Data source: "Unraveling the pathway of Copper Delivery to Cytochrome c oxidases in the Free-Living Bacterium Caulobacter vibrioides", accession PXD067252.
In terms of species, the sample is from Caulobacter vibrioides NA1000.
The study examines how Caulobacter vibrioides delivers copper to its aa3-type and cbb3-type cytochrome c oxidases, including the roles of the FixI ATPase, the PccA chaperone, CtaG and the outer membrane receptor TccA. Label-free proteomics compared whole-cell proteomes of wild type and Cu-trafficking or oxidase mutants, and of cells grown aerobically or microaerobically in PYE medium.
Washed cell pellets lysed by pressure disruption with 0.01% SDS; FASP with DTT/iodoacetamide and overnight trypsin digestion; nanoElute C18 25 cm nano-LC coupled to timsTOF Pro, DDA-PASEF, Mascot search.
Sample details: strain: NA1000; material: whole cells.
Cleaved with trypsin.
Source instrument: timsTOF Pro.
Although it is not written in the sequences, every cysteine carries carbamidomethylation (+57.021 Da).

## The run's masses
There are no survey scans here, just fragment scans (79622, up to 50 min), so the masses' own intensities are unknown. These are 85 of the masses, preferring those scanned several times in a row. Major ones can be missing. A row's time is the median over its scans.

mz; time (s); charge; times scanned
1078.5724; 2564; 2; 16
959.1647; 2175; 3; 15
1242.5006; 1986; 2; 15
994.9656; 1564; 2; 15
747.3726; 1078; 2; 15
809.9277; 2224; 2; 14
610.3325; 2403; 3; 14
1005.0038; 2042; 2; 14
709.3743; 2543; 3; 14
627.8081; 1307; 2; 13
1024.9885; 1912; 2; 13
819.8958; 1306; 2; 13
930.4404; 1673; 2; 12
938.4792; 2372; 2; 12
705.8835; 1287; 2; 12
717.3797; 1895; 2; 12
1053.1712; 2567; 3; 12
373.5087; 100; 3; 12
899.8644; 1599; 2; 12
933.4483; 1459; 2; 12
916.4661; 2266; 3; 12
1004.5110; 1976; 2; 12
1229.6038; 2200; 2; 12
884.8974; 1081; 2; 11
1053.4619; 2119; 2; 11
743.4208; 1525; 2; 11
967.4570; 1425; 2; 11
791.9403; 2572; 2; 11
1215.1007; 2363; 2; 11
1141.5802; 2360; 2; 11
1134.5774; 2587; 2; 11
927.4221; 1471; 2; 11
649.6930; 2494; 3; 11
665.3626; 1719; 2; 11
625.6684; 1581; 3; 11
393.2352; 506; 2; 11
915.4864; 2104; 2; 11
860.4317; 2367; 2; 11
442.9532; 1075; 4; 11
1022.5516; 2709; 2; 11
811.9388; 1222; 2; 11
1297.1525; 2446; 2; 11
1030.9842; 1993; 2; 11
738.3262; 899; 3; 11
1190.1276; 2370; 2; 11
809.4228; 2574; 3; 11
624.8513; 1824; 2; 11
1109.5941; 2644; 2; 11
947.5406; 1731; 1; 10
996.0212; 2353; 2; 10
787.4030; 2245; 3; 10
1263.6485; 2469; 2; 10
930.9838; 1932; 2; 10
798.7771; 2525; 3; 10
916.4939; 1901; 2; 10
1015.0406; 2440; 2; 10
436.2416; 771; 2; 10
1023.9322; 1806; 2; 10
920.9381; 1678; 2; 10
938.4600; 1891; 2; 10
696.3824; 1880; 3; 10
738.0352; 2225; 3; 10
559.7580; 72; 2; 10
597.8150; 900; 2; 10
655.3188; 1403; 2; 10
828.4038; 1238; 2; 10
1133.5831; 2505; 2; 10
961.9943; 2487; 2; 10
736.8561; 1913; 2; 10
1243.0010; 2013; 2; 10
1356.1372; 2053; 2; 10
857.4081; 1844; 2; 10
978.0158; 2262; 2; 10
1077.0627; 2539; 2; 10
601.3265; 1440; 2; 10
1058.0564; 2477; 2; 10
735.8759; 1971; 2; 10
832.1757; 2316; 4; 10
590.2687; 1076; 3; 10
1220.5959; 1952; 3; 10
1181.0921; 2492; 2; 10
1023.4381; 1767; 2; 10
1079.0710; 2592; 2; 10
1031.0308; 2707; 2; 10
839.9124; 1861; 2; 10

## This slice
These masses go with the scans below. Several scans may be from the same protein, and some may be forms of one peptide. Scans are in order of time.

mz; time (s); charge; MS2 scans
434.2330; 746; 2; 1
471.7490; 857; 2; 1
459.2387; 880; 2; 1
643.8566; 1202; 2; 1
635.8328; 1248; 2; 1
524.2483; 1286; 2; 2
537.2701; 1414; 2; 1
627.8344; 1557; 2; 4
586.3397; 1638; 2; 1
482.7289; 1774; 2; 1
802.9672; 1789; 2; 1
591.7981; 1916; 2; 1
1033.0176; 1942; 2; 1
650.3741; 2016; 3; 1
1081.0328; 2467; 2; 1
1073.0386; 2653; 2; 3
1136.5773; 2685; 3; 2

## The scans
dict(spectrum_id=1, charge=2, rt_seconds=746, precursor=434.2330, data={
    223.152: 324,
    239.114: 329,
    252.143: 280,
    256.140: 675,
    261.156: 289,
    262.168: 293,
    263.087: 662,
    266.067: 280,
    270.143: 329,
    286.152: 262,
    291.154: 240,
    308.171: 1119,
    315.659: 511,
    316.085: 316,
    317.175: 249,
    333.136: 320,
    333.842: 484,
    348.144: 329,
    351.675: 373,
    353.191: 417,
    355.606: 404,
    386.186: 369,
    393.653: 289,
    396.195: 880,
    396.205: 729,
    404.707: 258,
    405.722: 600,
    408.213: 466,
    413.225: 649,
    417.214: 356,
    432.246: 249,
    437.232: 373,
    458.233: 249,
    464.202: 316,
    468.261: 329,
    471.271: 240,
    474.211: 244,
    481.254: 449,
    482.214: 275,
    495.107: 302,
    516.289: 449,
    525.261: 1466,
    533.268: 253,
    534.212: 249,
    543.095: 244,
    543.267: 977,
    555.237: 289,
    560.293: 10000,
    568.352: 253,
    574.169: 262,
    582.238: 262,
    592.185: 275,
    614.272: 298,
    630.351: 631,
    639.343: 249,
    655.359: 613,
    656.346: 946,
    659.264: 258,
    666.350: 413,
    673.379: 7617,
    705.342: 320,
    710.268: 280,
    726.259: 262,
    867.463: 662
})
Matched peaks:
- y3, 413.23
- y4, 560.29
- y5, 673.38
- y6^2+, 405.72
- b3, 308.17
- y3-17, 396.20
- y4-17, 543.27
- y5-17, 656.35
- b4-18, 437.23
- precursor, 867.46
- internal TH, 239.11
Match: GHIFTHR (confidence 95%)

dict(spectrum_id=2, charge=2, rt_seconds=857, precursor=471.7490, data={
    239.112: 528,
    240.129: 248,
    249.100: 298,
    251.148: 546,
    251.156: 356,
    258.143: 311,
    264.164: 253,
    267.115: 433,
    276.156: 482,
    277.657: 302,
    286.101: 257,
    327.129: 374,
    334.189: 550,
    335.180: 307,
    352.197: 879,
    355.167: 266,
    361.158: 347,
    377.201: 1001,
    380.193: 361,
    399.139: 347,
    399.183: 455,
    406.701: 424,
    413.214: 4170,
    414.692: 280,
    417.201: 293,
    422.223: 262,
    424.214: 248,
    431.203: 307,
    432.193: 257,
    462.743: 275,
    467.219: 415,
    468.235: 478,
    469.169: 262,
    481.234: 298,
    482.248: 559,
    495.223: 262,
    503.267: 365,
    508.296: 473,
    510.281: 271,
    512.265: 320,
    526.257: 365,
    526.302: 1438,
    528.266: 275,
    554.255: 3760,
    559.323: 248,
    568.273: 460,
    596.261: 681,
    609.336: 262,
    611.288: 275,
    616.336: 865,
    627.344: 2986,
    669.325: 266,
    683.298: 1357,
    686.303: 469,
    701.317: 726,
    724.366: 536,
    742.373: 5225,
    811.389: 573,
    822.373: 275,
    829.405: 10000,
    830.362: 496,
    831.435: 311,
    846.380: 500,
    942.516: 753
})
Matched peaks:
- y2, 276.16
- y3, 413.21
- y4, 526.30
- y5, 627.34
- y6, 742.37
- y7, 829.41
- b4, 417.20
- y2-18, 258.14
- y4-18, 508.30
- y5-18, 609.34
- y6-18, 724.37
- y7-18, 811.39
- y7-17^2+, 406.70
- b4-18, 399.18
- b5-18, 512.27
- precursor-18^2+, 462.74
- internal LH, 251.15
- internal TLH-18, 334.19
- internal TLH, 352.20
- internal LHE, 380.19
Match: ISDTLHEK (confidence 99%)

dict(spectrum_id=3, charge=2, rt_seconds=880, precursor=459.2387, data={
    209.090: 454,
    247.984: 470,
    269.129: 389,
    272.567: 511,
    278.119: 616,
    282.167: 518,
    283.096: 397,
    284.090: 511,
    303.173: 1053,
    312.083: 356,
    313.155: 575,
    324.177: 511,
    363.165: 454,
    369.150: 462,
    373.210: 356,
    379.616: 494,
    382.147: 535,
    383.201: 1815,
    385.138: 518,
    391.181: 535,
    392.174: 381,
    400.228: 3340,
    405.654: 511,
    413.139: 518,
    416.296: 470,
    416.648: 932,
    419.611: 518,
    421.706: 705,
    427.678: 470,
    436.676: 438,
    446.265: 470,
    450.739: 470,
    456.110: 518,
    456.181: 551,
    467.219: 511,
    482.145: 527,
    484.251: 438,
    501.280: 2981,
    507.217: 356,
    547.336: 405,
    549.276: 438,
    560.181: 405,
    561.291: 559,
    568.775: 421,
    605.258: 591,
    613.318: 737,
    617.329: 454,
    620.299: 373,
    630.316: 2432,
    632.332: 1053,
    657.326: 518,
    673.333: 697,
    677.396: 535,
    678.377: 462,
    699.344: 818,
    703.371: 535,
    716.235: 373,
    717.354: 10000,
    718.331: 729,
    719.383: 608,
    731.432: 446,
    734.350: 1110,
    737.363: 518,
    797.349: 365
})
Matched peaks:
- y2, 303.17
- y3, 400.23
- y4, 501.28
- y5, 630.32
- y6, 717.35
- y3-17, 383.20
- y4-17, 484.25
- y6-18, 699.34
Match: SLSETPQR (confidence 99%)

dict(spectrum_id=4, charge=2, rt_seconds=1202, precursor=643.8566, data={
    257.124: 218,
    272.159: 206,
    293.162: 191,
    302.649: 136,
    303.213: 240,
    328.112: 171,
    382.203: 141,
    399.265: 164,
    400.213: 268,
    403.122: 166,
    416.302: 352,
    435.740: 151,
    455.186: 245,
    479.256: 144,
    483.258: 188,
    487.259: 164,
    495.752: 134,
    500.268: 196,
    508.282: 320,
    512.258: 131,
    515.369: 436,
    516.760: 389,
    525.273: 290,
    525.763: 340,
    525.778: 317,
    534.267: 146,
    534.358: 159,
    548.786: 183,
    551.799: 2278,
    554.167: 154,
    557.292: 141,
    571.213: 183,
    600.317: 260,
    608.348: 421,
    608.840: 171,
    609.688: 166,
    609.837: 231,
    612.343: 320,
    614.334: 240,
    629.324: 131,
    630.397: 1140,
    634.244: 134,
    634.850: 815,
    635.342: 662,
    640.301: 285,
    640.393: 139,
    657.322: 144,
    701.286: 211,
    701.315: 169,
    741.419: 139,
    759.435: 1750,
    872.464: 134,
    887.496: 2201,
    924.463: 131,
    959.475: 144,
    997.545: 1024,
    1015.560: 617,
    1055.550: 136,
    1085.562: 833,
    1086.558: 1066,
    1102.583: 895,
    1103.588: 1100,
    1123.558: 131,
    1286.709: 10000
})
Matched peaks:
- y2, 303.21
- y3, 416.30
- y4, 515.37
- y5, 630.40
- y6, 759.44
- y7, 887.50
- y8, 1015.56
- y8^2+, 508.28
- y9, 1102.58
- y9^2+, 551.80
- y10^2+, 608.35
- b3, 272.16
- b4, 400.21
- b6, 657.32
- y3-17, 399.27
- y6-18, 741.42
- y7-17^2+, 435.74
- y8-18, 997.55
- y9-17, 1085.56
- b4-18, 382.20
- b6-17, 640.30
- a6, 629.32
- precursor-18^2+, 634.85
- precursor-17^2+, 635.34
- precursor, 1286.71
- internal QQ, 257.12
- y9-17 13C, 1086.56
- y9 13C, 1103.59
Match: ALSQQEDVIKR (confidence 99%)

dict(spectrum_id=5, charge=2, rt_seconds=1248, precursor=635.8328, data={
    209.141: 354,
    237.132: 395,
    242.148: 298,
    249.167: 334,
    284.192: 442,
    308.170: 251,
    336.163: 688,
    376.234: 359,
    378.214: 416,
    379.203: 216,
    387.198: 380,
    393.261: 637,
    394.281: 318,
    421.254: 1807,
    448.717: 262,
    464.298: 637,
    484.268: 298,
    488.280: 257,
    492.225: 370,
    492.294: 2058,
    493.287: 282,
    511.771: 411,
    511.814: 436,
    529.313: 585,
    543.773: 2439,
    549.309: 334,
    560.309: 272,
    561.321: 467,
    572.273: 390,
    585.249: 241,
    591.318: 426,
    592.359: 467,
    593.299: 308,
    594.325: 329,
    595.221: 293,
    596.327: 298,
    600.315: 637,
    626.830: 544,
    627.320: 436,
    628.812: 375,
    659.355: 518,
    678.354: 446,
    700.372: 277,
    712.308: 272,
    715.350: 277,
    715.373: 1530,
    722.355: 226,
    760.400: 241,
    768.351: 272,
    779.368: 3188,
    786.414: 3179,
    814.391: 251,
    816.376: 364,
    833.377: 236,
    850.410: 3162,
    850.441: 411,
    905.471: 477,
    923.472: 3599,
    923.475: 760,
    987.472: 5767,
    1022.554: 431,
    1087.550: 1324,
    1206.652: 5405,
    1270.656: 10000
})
Matched peaks:
- y5, 593.30
- y6, 722.36
- y7, 779.37
- y8, 850.41
- y9, 987.47
- y10^2+, 543.77
- y11^2+, 600.32
- b3, 284.19
- b4, 421.25
- b5, 492.29
- b6, 549.31
- b7, 678.35
- b9^2+, 448.72
- y7-64, 715.37
- y8-64, 786.41
- y8-17, 833.38
- y9-64, 923.47
- y10-64^2+, 511.77
- y11-18^2+, 591.32
- a4, 393.26
- a5, 464.30
- precursor-18^2+, 626.83
- precursor-17^2+, 627.32
- precursor, 1270.66
- internal VHA, 308.17
Match: AIVHAGEM[+15.9949]ALSR (confidence 99%)

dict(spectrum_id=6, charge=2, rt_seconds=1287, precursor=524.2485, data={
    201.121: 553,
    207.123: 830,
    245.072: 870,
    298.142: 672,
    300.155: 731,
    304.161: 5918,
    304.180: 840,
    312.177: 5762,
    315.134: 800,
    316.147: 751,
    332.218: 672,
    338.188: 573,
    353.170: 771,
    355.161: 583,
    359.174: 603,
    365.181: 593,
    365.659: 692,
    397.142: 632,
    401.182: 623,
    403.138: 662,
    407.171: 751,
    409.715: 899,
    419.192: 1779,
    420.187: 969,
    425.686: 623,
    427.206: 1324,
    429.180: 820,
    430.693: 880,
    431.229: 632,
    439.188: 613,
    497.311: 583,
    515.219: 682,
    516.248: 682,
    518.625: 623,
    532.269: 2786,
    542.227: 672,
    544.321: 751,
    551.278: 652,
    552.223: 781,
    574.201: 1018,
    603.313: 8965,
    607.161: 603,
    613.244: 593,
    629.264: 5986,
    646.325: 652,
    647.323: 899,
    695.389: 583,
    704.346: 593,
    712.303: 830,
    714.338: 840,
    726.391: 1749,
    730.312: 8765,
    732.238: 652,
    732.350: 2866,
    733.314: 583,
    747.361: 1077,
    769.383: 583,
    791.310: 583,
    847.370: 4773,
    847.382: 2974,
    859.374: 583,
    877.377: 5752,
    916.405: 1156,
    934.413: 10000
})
Matched peaks:
- y2, 304.16
- y3, 419.19
- y4, 532.27
- y5, 603.31
- y6, 732.35
- y7, 847.38
- y8, 934.41
- b2, 201.12
- b3, 316.15
- y3-18, 401.18
- y6-18, 714.34
- y8-18, 916.41
- b3-18, 298.14
- internal ALD, 300.16
Match: LSDEALDER (confidence 99%)
Probable co-eluting peptide: GLFTSDDHR [z=2] - y2 312.18, y3 427.21, y4 542.23, y5 629.26, y6 730.31, y7 877.38

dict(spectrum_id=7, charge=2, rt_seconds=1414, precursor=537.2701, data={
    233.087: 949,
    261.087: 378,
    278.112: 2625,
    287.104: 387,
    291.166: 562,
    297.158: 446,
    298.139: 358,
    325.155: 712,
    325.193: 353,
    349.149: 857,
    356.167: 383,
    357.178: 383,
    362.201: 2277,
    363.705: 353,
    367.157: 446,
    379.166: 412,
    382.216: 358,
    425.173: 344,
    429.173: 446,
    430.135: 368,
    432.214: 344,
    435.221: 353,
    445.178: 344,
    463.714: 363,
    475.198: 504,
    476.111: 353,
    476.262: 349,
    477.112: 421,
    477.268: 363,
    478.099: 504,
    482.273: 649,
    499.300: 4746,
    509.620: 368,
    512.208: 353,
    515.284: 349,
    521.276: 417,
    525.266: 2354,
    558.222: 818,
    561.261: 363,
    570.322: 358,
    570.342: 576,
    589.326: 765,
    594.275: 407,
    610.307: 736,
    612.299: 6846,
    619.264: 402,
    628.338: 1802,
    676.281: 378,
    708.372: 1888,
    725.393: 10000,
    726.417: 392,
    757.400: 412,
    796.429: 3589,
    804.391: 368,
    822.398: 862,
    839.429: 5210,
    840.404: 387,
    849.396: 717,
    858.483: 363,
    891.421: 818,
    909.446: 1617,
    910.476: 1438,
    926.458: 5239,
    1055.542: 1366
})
Matched peaks:
- y3, 291.17
- y4, 362.20
- y5, 525.27
- y6, 612.30
- y7, 725.39
- y8, 839.43
- y9, 926.46
- b3, 349.15
- b8, 840.40
- y6-17^2+, 298.14
- y8-17, 822.40
- y9-17, 909.45
- internal LSYA, 435.22
Match: FSNLSYAGSK (confidence 99%)

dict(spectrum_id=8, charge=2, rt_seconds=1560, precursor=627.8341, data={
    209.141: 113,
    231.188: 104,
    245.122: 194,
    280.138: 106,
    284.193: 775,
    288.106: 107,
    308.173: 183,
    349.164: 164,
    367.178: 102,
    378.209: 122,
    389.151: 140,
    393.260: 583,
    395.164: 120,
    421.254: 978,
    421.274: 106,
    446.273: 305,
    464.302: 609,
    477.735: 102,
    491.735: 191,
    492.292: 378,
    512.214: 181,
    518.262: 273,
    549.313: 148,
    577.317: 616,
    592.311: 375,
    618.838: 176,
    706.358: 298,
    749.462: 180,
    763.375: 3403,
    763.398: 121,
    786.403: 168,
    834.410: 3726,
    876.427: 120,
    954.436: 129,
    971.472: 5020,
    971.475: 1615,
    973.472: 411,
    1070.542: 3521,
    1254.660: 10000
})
Relative to scan 5, the neutral mass is about 16.00 Da lighter. Shared peaks include scan 5's b3, b4, b5 and b6. Shifted by that mass, divided by the ion's charge: scan 5's y6 to 706.36, y7 to 763.38, y8 to 834.41, y9 to 971.47, y11^2+ to 592.31.
Matched peaks:
- y4, 446.27
- y5, 577.32
- y6, 706.36
- y7, 763.38
- y8, 834.41
- y9, 971.47
- y10, 1070.54
- y11^2+, 592.31
- b3, 284.19
- b4, 421.25
- b5, 492.29
- b6, 549.31
- y2-17, 245.12
- y9-17, 954.44
- y9-17^2+, 477.74
- a4, 393.26
- precursor-18^2+, 618.84
- precursor, 1254.66
- internal VHA, 308.17
- internal AGEM, 389.15
- internal HAGE, 395.16
Match: AIVHAGEMALSR (confidence 99%)

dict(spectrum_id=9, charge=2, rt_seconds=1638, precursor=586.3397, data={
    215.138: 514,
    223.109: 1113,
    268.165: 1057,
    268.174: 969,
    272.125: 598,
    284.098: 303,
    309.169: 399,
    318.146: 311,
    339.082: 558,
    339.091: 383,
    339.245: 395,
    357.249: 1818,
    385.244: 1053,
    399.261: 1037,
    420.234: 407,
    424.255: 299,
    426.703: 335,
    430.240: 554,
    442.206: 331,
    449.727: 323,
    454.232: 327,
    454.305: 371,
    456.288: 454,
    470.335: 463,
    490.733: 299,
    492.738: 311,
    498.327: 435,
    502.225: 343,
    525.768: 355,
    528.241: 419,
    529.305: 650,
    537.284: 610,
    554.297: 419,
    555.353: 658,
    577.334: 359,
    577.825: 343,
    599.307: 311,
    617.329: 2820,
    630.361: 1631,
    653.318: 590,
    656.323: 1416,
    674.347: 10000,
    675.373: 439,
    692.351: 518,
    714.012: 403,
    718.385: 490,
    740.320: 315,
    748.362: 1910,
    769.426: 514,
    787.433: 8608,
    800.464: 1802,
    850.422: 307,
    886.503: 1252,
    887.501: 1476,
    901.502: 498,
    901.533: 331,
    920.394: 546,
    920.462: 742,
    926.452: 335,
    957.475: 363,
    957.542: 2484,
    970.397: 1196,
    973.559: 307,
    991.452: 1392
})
Matched peaks:
- y6, 617.33
- y6^2+, 309.17
- y7, 674.35
- y8, 787.43
- y9, 886.50
- y10, 957.54
- b2, 215.14
- b4, 385.24
- b5, 498.33
- b6, 555.35
- y6-18, 599.31
- y8-18, 769.43
- b3-18, 268.17
- a4, 357.25
- a5, 470.34
- precursor-18^2+, 577.33
- precursor-17^2+, 577.83
Match: LTAVLGPTNTGK (confidence 90%)

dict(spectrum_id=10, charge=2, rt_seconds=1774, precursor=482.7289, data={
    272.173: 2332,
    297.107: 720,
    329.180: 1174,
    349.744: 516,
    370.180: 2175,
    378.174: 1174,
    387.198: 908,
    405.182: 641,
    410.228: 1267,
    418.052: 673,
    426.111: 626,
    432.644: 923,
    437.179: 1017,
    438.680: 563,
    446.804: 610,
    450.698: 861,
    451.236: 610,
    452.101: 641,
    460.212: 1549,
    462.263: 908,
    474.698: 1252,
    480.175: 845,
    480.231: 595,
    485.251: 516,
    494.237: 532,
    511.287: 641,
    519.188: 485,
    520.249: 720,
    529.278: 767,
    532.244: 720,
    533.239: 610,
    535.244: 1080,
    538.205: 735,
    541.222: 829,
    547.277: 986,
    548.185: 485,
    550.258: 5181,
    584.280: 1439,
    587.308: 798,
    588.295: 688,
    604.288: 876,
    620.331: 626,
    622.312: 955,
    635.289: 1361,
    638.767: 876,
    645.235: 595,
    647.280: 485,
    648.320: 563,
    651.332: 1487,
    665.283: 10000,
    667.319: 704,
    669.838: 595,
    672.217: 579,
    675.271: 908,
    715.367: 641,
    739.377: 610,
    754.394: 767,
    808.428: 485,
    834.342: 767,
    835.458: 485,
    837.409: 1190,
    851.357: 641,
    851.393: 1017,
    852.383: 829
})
Matched peaks:
- y3, 387.20
- y4, 550.26
- y5, 665.28
- y6, 851.36
- y4-18, 532.24
- y4-17, 533.24
- y5-18, 647.28
- y6-17, 834.34
- a2, 272.17
Match: LWDYPDR (confidence 98%)

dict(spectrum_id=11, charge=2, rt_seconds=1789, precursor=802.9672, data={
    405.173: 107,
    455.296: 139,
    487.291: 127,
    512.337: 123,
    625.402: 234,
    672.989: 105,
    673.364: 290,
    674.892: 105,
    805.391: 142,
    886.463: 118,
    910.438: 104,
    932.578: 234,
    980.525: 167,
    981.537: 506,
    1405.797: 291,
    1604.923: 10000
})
Matched peaks:
- y5, 487.29
- y7, 673.36
- y10, 980.53
- y14^2+, 674.89
- y15, 1405.80
- b5, 455.30
- b7, 625.40
- b10, 932.58
- precursor, 1604.92
Match: KAGVVGLGHIGEAVAAR (confidence 90%)

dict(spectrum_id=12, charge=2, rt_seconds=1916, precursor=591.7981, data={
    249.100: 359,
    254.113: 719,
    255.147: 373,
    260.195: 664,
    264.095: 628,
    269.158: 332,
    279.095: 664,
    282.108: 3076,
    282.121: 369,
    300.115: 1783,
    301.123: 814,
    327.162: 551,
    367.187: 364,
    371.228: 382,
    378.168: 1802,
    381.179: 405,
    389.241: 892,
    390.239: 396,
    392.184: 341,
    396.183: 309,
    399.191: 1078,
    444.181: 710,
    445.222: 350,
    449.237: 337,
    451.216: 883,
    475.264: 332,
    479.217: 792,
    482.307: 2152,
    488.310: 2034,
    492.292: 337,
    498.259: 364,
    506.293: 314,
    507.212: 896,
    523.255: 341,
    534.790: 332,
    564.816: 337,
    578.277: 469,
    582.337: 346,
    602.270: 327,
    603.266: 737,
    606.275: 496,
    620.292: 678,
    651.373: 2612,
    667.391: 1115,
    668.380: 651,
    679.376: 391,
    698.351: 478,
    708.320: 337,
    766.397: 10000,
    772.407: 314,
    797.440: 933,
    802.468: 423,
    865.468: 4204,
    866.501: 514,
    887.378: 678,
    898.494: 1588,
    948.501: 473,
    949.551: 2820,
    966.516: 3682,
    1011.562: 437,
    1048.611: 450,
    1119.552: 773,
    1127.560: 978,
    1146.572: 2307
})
Matched peaks:
- y2, 260.20
- y3, 389.24
- y4, 488.31
- y5, 651.37
- y6, 766.40
- y7, 865.47
- y8, 966.52
- y3-18, 371.23
- y8-18, 948.50
- b4-18, 399.19
- internal VDY, 378.17
- internal YVE, 392.18
- internal TVDY, 479.22
- internal DYVE, 507.21
Match: DTTVDYVEIK (confidence 99%)

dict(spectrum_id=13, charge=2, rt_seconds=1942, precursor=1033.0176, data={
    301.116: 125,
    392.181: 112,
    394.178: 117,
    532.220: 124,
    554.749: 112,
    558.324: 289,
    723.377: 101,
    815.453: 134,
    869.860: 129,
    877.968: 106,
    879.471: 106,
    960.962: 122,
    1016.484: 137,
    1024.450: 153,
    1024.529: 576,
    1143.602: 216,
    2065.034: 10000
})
Matched peaks:
- y5, 558.32
- b5, 532.22
- precursor, 2065.03
Match: DTTVDYVEIKVEDPDKAK (confidence 60%); or other (confidence 40%)

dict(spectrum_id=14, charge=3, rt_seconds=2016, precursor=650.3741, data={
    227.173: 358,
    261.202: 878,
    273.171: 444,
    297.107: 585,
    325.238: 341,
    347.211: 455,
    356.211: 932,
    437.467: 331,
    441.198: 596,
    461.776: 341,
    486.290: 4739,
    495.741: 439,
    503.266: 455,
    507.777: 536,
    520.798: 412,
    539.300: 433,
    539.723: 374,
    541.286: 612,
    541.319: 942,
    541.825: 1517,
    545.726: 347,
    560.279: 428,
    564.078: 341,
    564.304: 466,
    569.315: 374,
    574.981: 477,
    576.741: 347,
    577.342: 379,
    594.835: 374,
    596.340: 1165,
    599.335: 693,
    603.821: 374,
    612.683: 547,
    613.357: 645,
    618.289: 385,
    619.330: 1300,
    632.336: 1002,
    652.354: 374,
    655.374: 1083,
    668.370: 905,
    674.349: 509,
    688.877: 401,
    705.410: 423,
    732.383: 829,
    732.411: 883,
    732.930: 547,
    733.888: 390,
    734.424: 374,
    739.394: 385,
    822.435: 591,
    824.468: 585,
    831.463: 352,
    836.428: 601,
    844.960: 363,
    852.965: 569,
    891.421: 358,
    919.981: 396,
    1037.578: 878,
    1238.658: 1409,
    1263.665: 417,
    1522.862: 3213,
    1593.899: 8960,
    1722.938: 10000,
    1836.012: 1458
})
Matched peaks:
- y4, 486.29
- y9^2+, 541.32
- y11^2+, 655.37
- y14, 1522.86
- y15, 1593.90
- y16, 1722.94
- y16^3+, 574.98
- y17, 1836.01
- b2, 227.17
- b3, 356.21
- b6, 541.29
- b14^2+, 732.41
- y16-18^2+, 852.97
- internal VDPE, 441.20
Match: LLEAGGVLDKRPVDPELK (confidence 90%)

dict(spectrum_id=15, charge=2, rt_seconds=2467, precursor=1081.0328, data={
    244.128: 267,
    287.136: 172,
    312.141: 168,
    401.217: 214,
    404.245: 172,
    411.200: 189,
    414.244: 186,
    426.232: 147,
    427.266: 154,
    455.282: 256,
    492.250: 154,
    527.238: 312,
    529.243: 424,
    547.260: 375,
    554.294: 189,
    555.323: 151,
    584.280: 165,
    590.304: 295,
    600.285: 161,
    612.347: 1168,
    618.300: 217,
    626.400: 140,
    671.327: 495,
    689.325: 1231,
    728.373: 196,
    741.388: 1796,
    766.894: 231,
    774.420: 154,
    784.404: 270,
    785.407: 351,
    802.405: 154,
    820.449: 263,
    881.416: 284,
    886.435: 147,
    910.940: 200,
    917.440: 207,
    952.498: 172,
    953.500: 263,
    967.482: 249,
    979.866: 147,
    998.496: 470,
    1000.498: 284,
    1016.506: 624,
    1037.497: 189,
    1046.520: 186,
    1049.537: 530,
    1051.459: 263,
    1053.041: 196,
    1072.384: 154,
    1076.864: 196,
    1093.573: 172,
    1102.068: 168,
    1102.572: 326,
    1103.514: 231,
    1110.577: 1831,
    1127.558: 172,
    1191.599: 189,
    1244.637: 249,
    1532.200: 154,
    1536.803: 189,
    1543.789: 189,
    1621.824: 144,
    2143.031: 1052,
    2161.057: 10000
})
Matched peaks:
- y4, 414.24
- y6, 612.35
- y7, 741.39
- y9, 998.50
- y11, 1244.64
- y14, 1543.79
- y16^2+, 881.42
- b6, 547.26
- b7, 618.30
- b8, 689.33
- b9, 802.41
- b10, 917.44
- b11, 1016.51
- y10-18, 1127.56
- y13-17^2+, 728.37
- b6-18, 529.24
- b7-64, 554.29
- b7-18, 600.29
- b8-18, 671.33
- b9-18, 784.40
- a9, 774.42
- precursor, 2161.06
Match: AGTLGM[+15.9949]AALDVFEQEPTPAAR (confidence 98%)

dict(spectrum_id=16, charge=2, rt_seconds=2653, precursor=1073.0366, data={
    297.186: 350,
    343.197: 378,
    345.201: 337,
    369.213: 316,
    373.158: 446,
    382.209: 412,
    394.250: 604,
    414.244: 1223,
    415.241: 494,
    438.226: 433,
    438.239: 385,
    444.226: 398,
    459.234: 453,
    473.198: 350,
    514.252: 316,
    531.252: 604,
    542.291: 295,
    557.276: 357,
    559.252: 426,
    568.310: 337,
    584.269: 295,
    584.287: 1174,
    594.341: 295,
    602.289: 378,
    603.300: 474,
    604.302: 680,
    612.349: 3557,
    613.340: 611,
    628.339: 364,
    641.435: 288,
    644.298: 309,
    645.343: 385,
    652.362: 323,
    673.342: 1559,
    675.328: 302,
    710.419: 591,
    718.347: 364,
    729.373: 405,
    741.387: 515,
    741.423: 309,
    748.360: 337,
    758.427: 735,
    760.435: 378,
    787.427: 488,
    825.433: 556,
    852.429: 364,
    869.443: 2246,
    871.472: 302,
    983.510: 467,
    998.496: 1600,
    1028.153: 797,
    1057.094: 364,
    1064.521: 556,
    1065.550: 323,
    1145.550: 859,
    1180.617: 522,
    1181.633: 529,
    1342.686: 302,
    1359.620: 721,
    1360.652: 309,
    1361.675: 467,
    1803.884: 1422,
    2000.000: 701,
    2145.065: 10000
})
Against scan 15, this peptide measures about 15.99 Da lighter. Recurring here: scan 15's y4, y6, y7 and y9. Shifted by that mass: scan 15's b8 to 673.34.
Matched peaks:
- y4, 414.24
- y6, 612.35
- y7, 741.39
- y8, 869.44
- y9, 998.50
- y10, 1145.55
- b4, 343.20
- b6, 531.25
- b7, 602.29
- b8, 673.34
- y6-18, 594.34
- y8-17, 852.43
- y19-17, 2000.00
- b5-18, 382.21
- b7-18, 584.29
- precursor-17^2+, 1064.52
- precursor, 2145.07
Match: AGTLGMAALDVFEQEPTPAAR (confidence 99%)

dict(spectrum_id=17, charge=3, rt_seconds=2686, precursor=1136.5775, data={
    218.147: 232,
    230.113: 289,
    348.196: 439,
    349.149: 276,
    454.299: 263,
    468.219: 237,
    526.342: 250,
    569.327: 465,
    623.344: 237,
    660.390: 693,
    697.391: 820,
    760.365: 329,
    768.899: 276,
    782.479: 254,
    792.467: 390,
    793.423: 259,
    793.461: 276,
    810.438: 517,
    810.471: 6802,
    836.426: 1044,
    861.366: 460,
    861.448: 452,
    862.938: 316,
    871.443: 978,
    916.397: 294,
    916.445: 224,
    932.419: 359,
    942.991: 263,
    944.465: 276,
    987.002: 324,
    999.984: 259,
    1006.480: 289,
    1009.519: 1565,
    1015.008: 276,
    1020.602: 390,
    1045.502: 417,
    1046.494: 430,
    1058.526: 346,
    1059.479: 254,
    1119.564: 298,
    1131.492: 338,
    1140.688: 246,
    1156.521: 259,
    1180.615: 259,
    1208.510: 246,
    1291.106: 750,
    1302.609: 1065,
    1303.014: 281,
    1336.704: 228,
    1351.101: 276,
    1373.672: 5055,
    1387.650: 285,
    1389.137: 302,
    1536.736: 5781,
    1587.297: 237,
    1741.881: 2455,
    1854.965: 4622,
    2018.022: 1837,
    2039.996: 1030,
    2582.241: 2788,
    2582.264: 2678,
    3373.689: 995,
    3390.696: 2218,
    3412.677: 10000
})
Matched peaks: no ion series assigned
Match: not identified

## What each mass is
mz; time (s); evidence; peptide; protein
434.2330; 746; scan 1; GHIFTHR; ATP-dependent DNA helicase (A0A0H3C6D8)
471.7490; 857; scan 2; ISDTLHEK; ATP-dependent DNA helicase (A0A0H3C6D8)
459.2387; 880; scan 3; SLSETPQR; ATP-dependent DNA helicase (A0A0H3C6D8)
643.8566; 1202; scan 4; ALSQQEDVIKR; ATP-dependent DNA helicase (A0A0H3C6D8)
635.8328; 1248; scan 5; AIVHAGEM[+15.9949]ALSR; Gluconate 2-dehydrogenase (A0A0H3C9W1)
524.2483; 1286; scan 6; LSDEALDER; ATP-dependent DNA helicase (A0A0H3C6D8)
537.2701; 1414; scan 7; FSNLSYAGSK; ATP-dependent DNA helicase (A0A0H3C6D8)
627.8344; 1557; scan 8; AIVHAGEMALSR; Gluconate 2-dehydrogenase (A0A0H3C9W1)
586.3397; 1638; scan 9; LTAVLGPTNTGK; ATP-dependent DNA helicase (A0A0H3C6D8)
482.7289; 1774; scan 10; LWDYPDR; Gluconate 2-dehydrogenase (A0A0H3C9W1)
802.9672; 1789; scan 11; KAGVVGLGHIGEAVAAR; Gluconate 2-dehydrogenase (A0A0H3C9W1)
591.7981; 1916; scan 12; DTTVDYVEIK; Lipoprotein releasing system transmembrane protein lolE (A0A0H3C9A2)
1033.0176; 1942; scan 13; DTTVDYVEIKVEDPDKAK (uncertain); Lipoprotein releasing system transmembrane protein lolE (A0A0H3C9A2), if the peptide is right
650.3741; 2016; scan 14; LLEAGGVLDKRPVDPELK; ATP-dependent DNA helicase (A0A0H3C6D8)
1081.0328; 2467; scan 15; AGTLGM[+15.9949]AALDVFEQEPTPAAR; Gluconate 2-dehydrogenase (A0A0H3C9W1)
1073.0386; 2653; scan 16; AGTLGMAALDVFEQEPTPAAR; Gluconate 2-dehydrogenase (A0A0H3C9W1)
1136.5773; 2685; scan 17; no label; -

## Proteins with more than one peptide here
- Scans 1, 2, 3, 4, 6, 7, 9 and 14: 8 peptides of ATP-dependent DNA helicase (CCNA_00694, A0A0H3C6D8). These scans cover residues 13-24, 111-117, 154-163, 323-330, 335-343, 347-357, 462-469 and 644-661 of its 855 residues.
- Scans 5, 8, 10, 11, 15 and 16: 4 peptides of Gluconate 2-dehydrogenase (CCNA_02230, A0A0H3C9W1). These scans cover residues 34-40, 53-64, 152-168 and 252-272 of its 319 residues.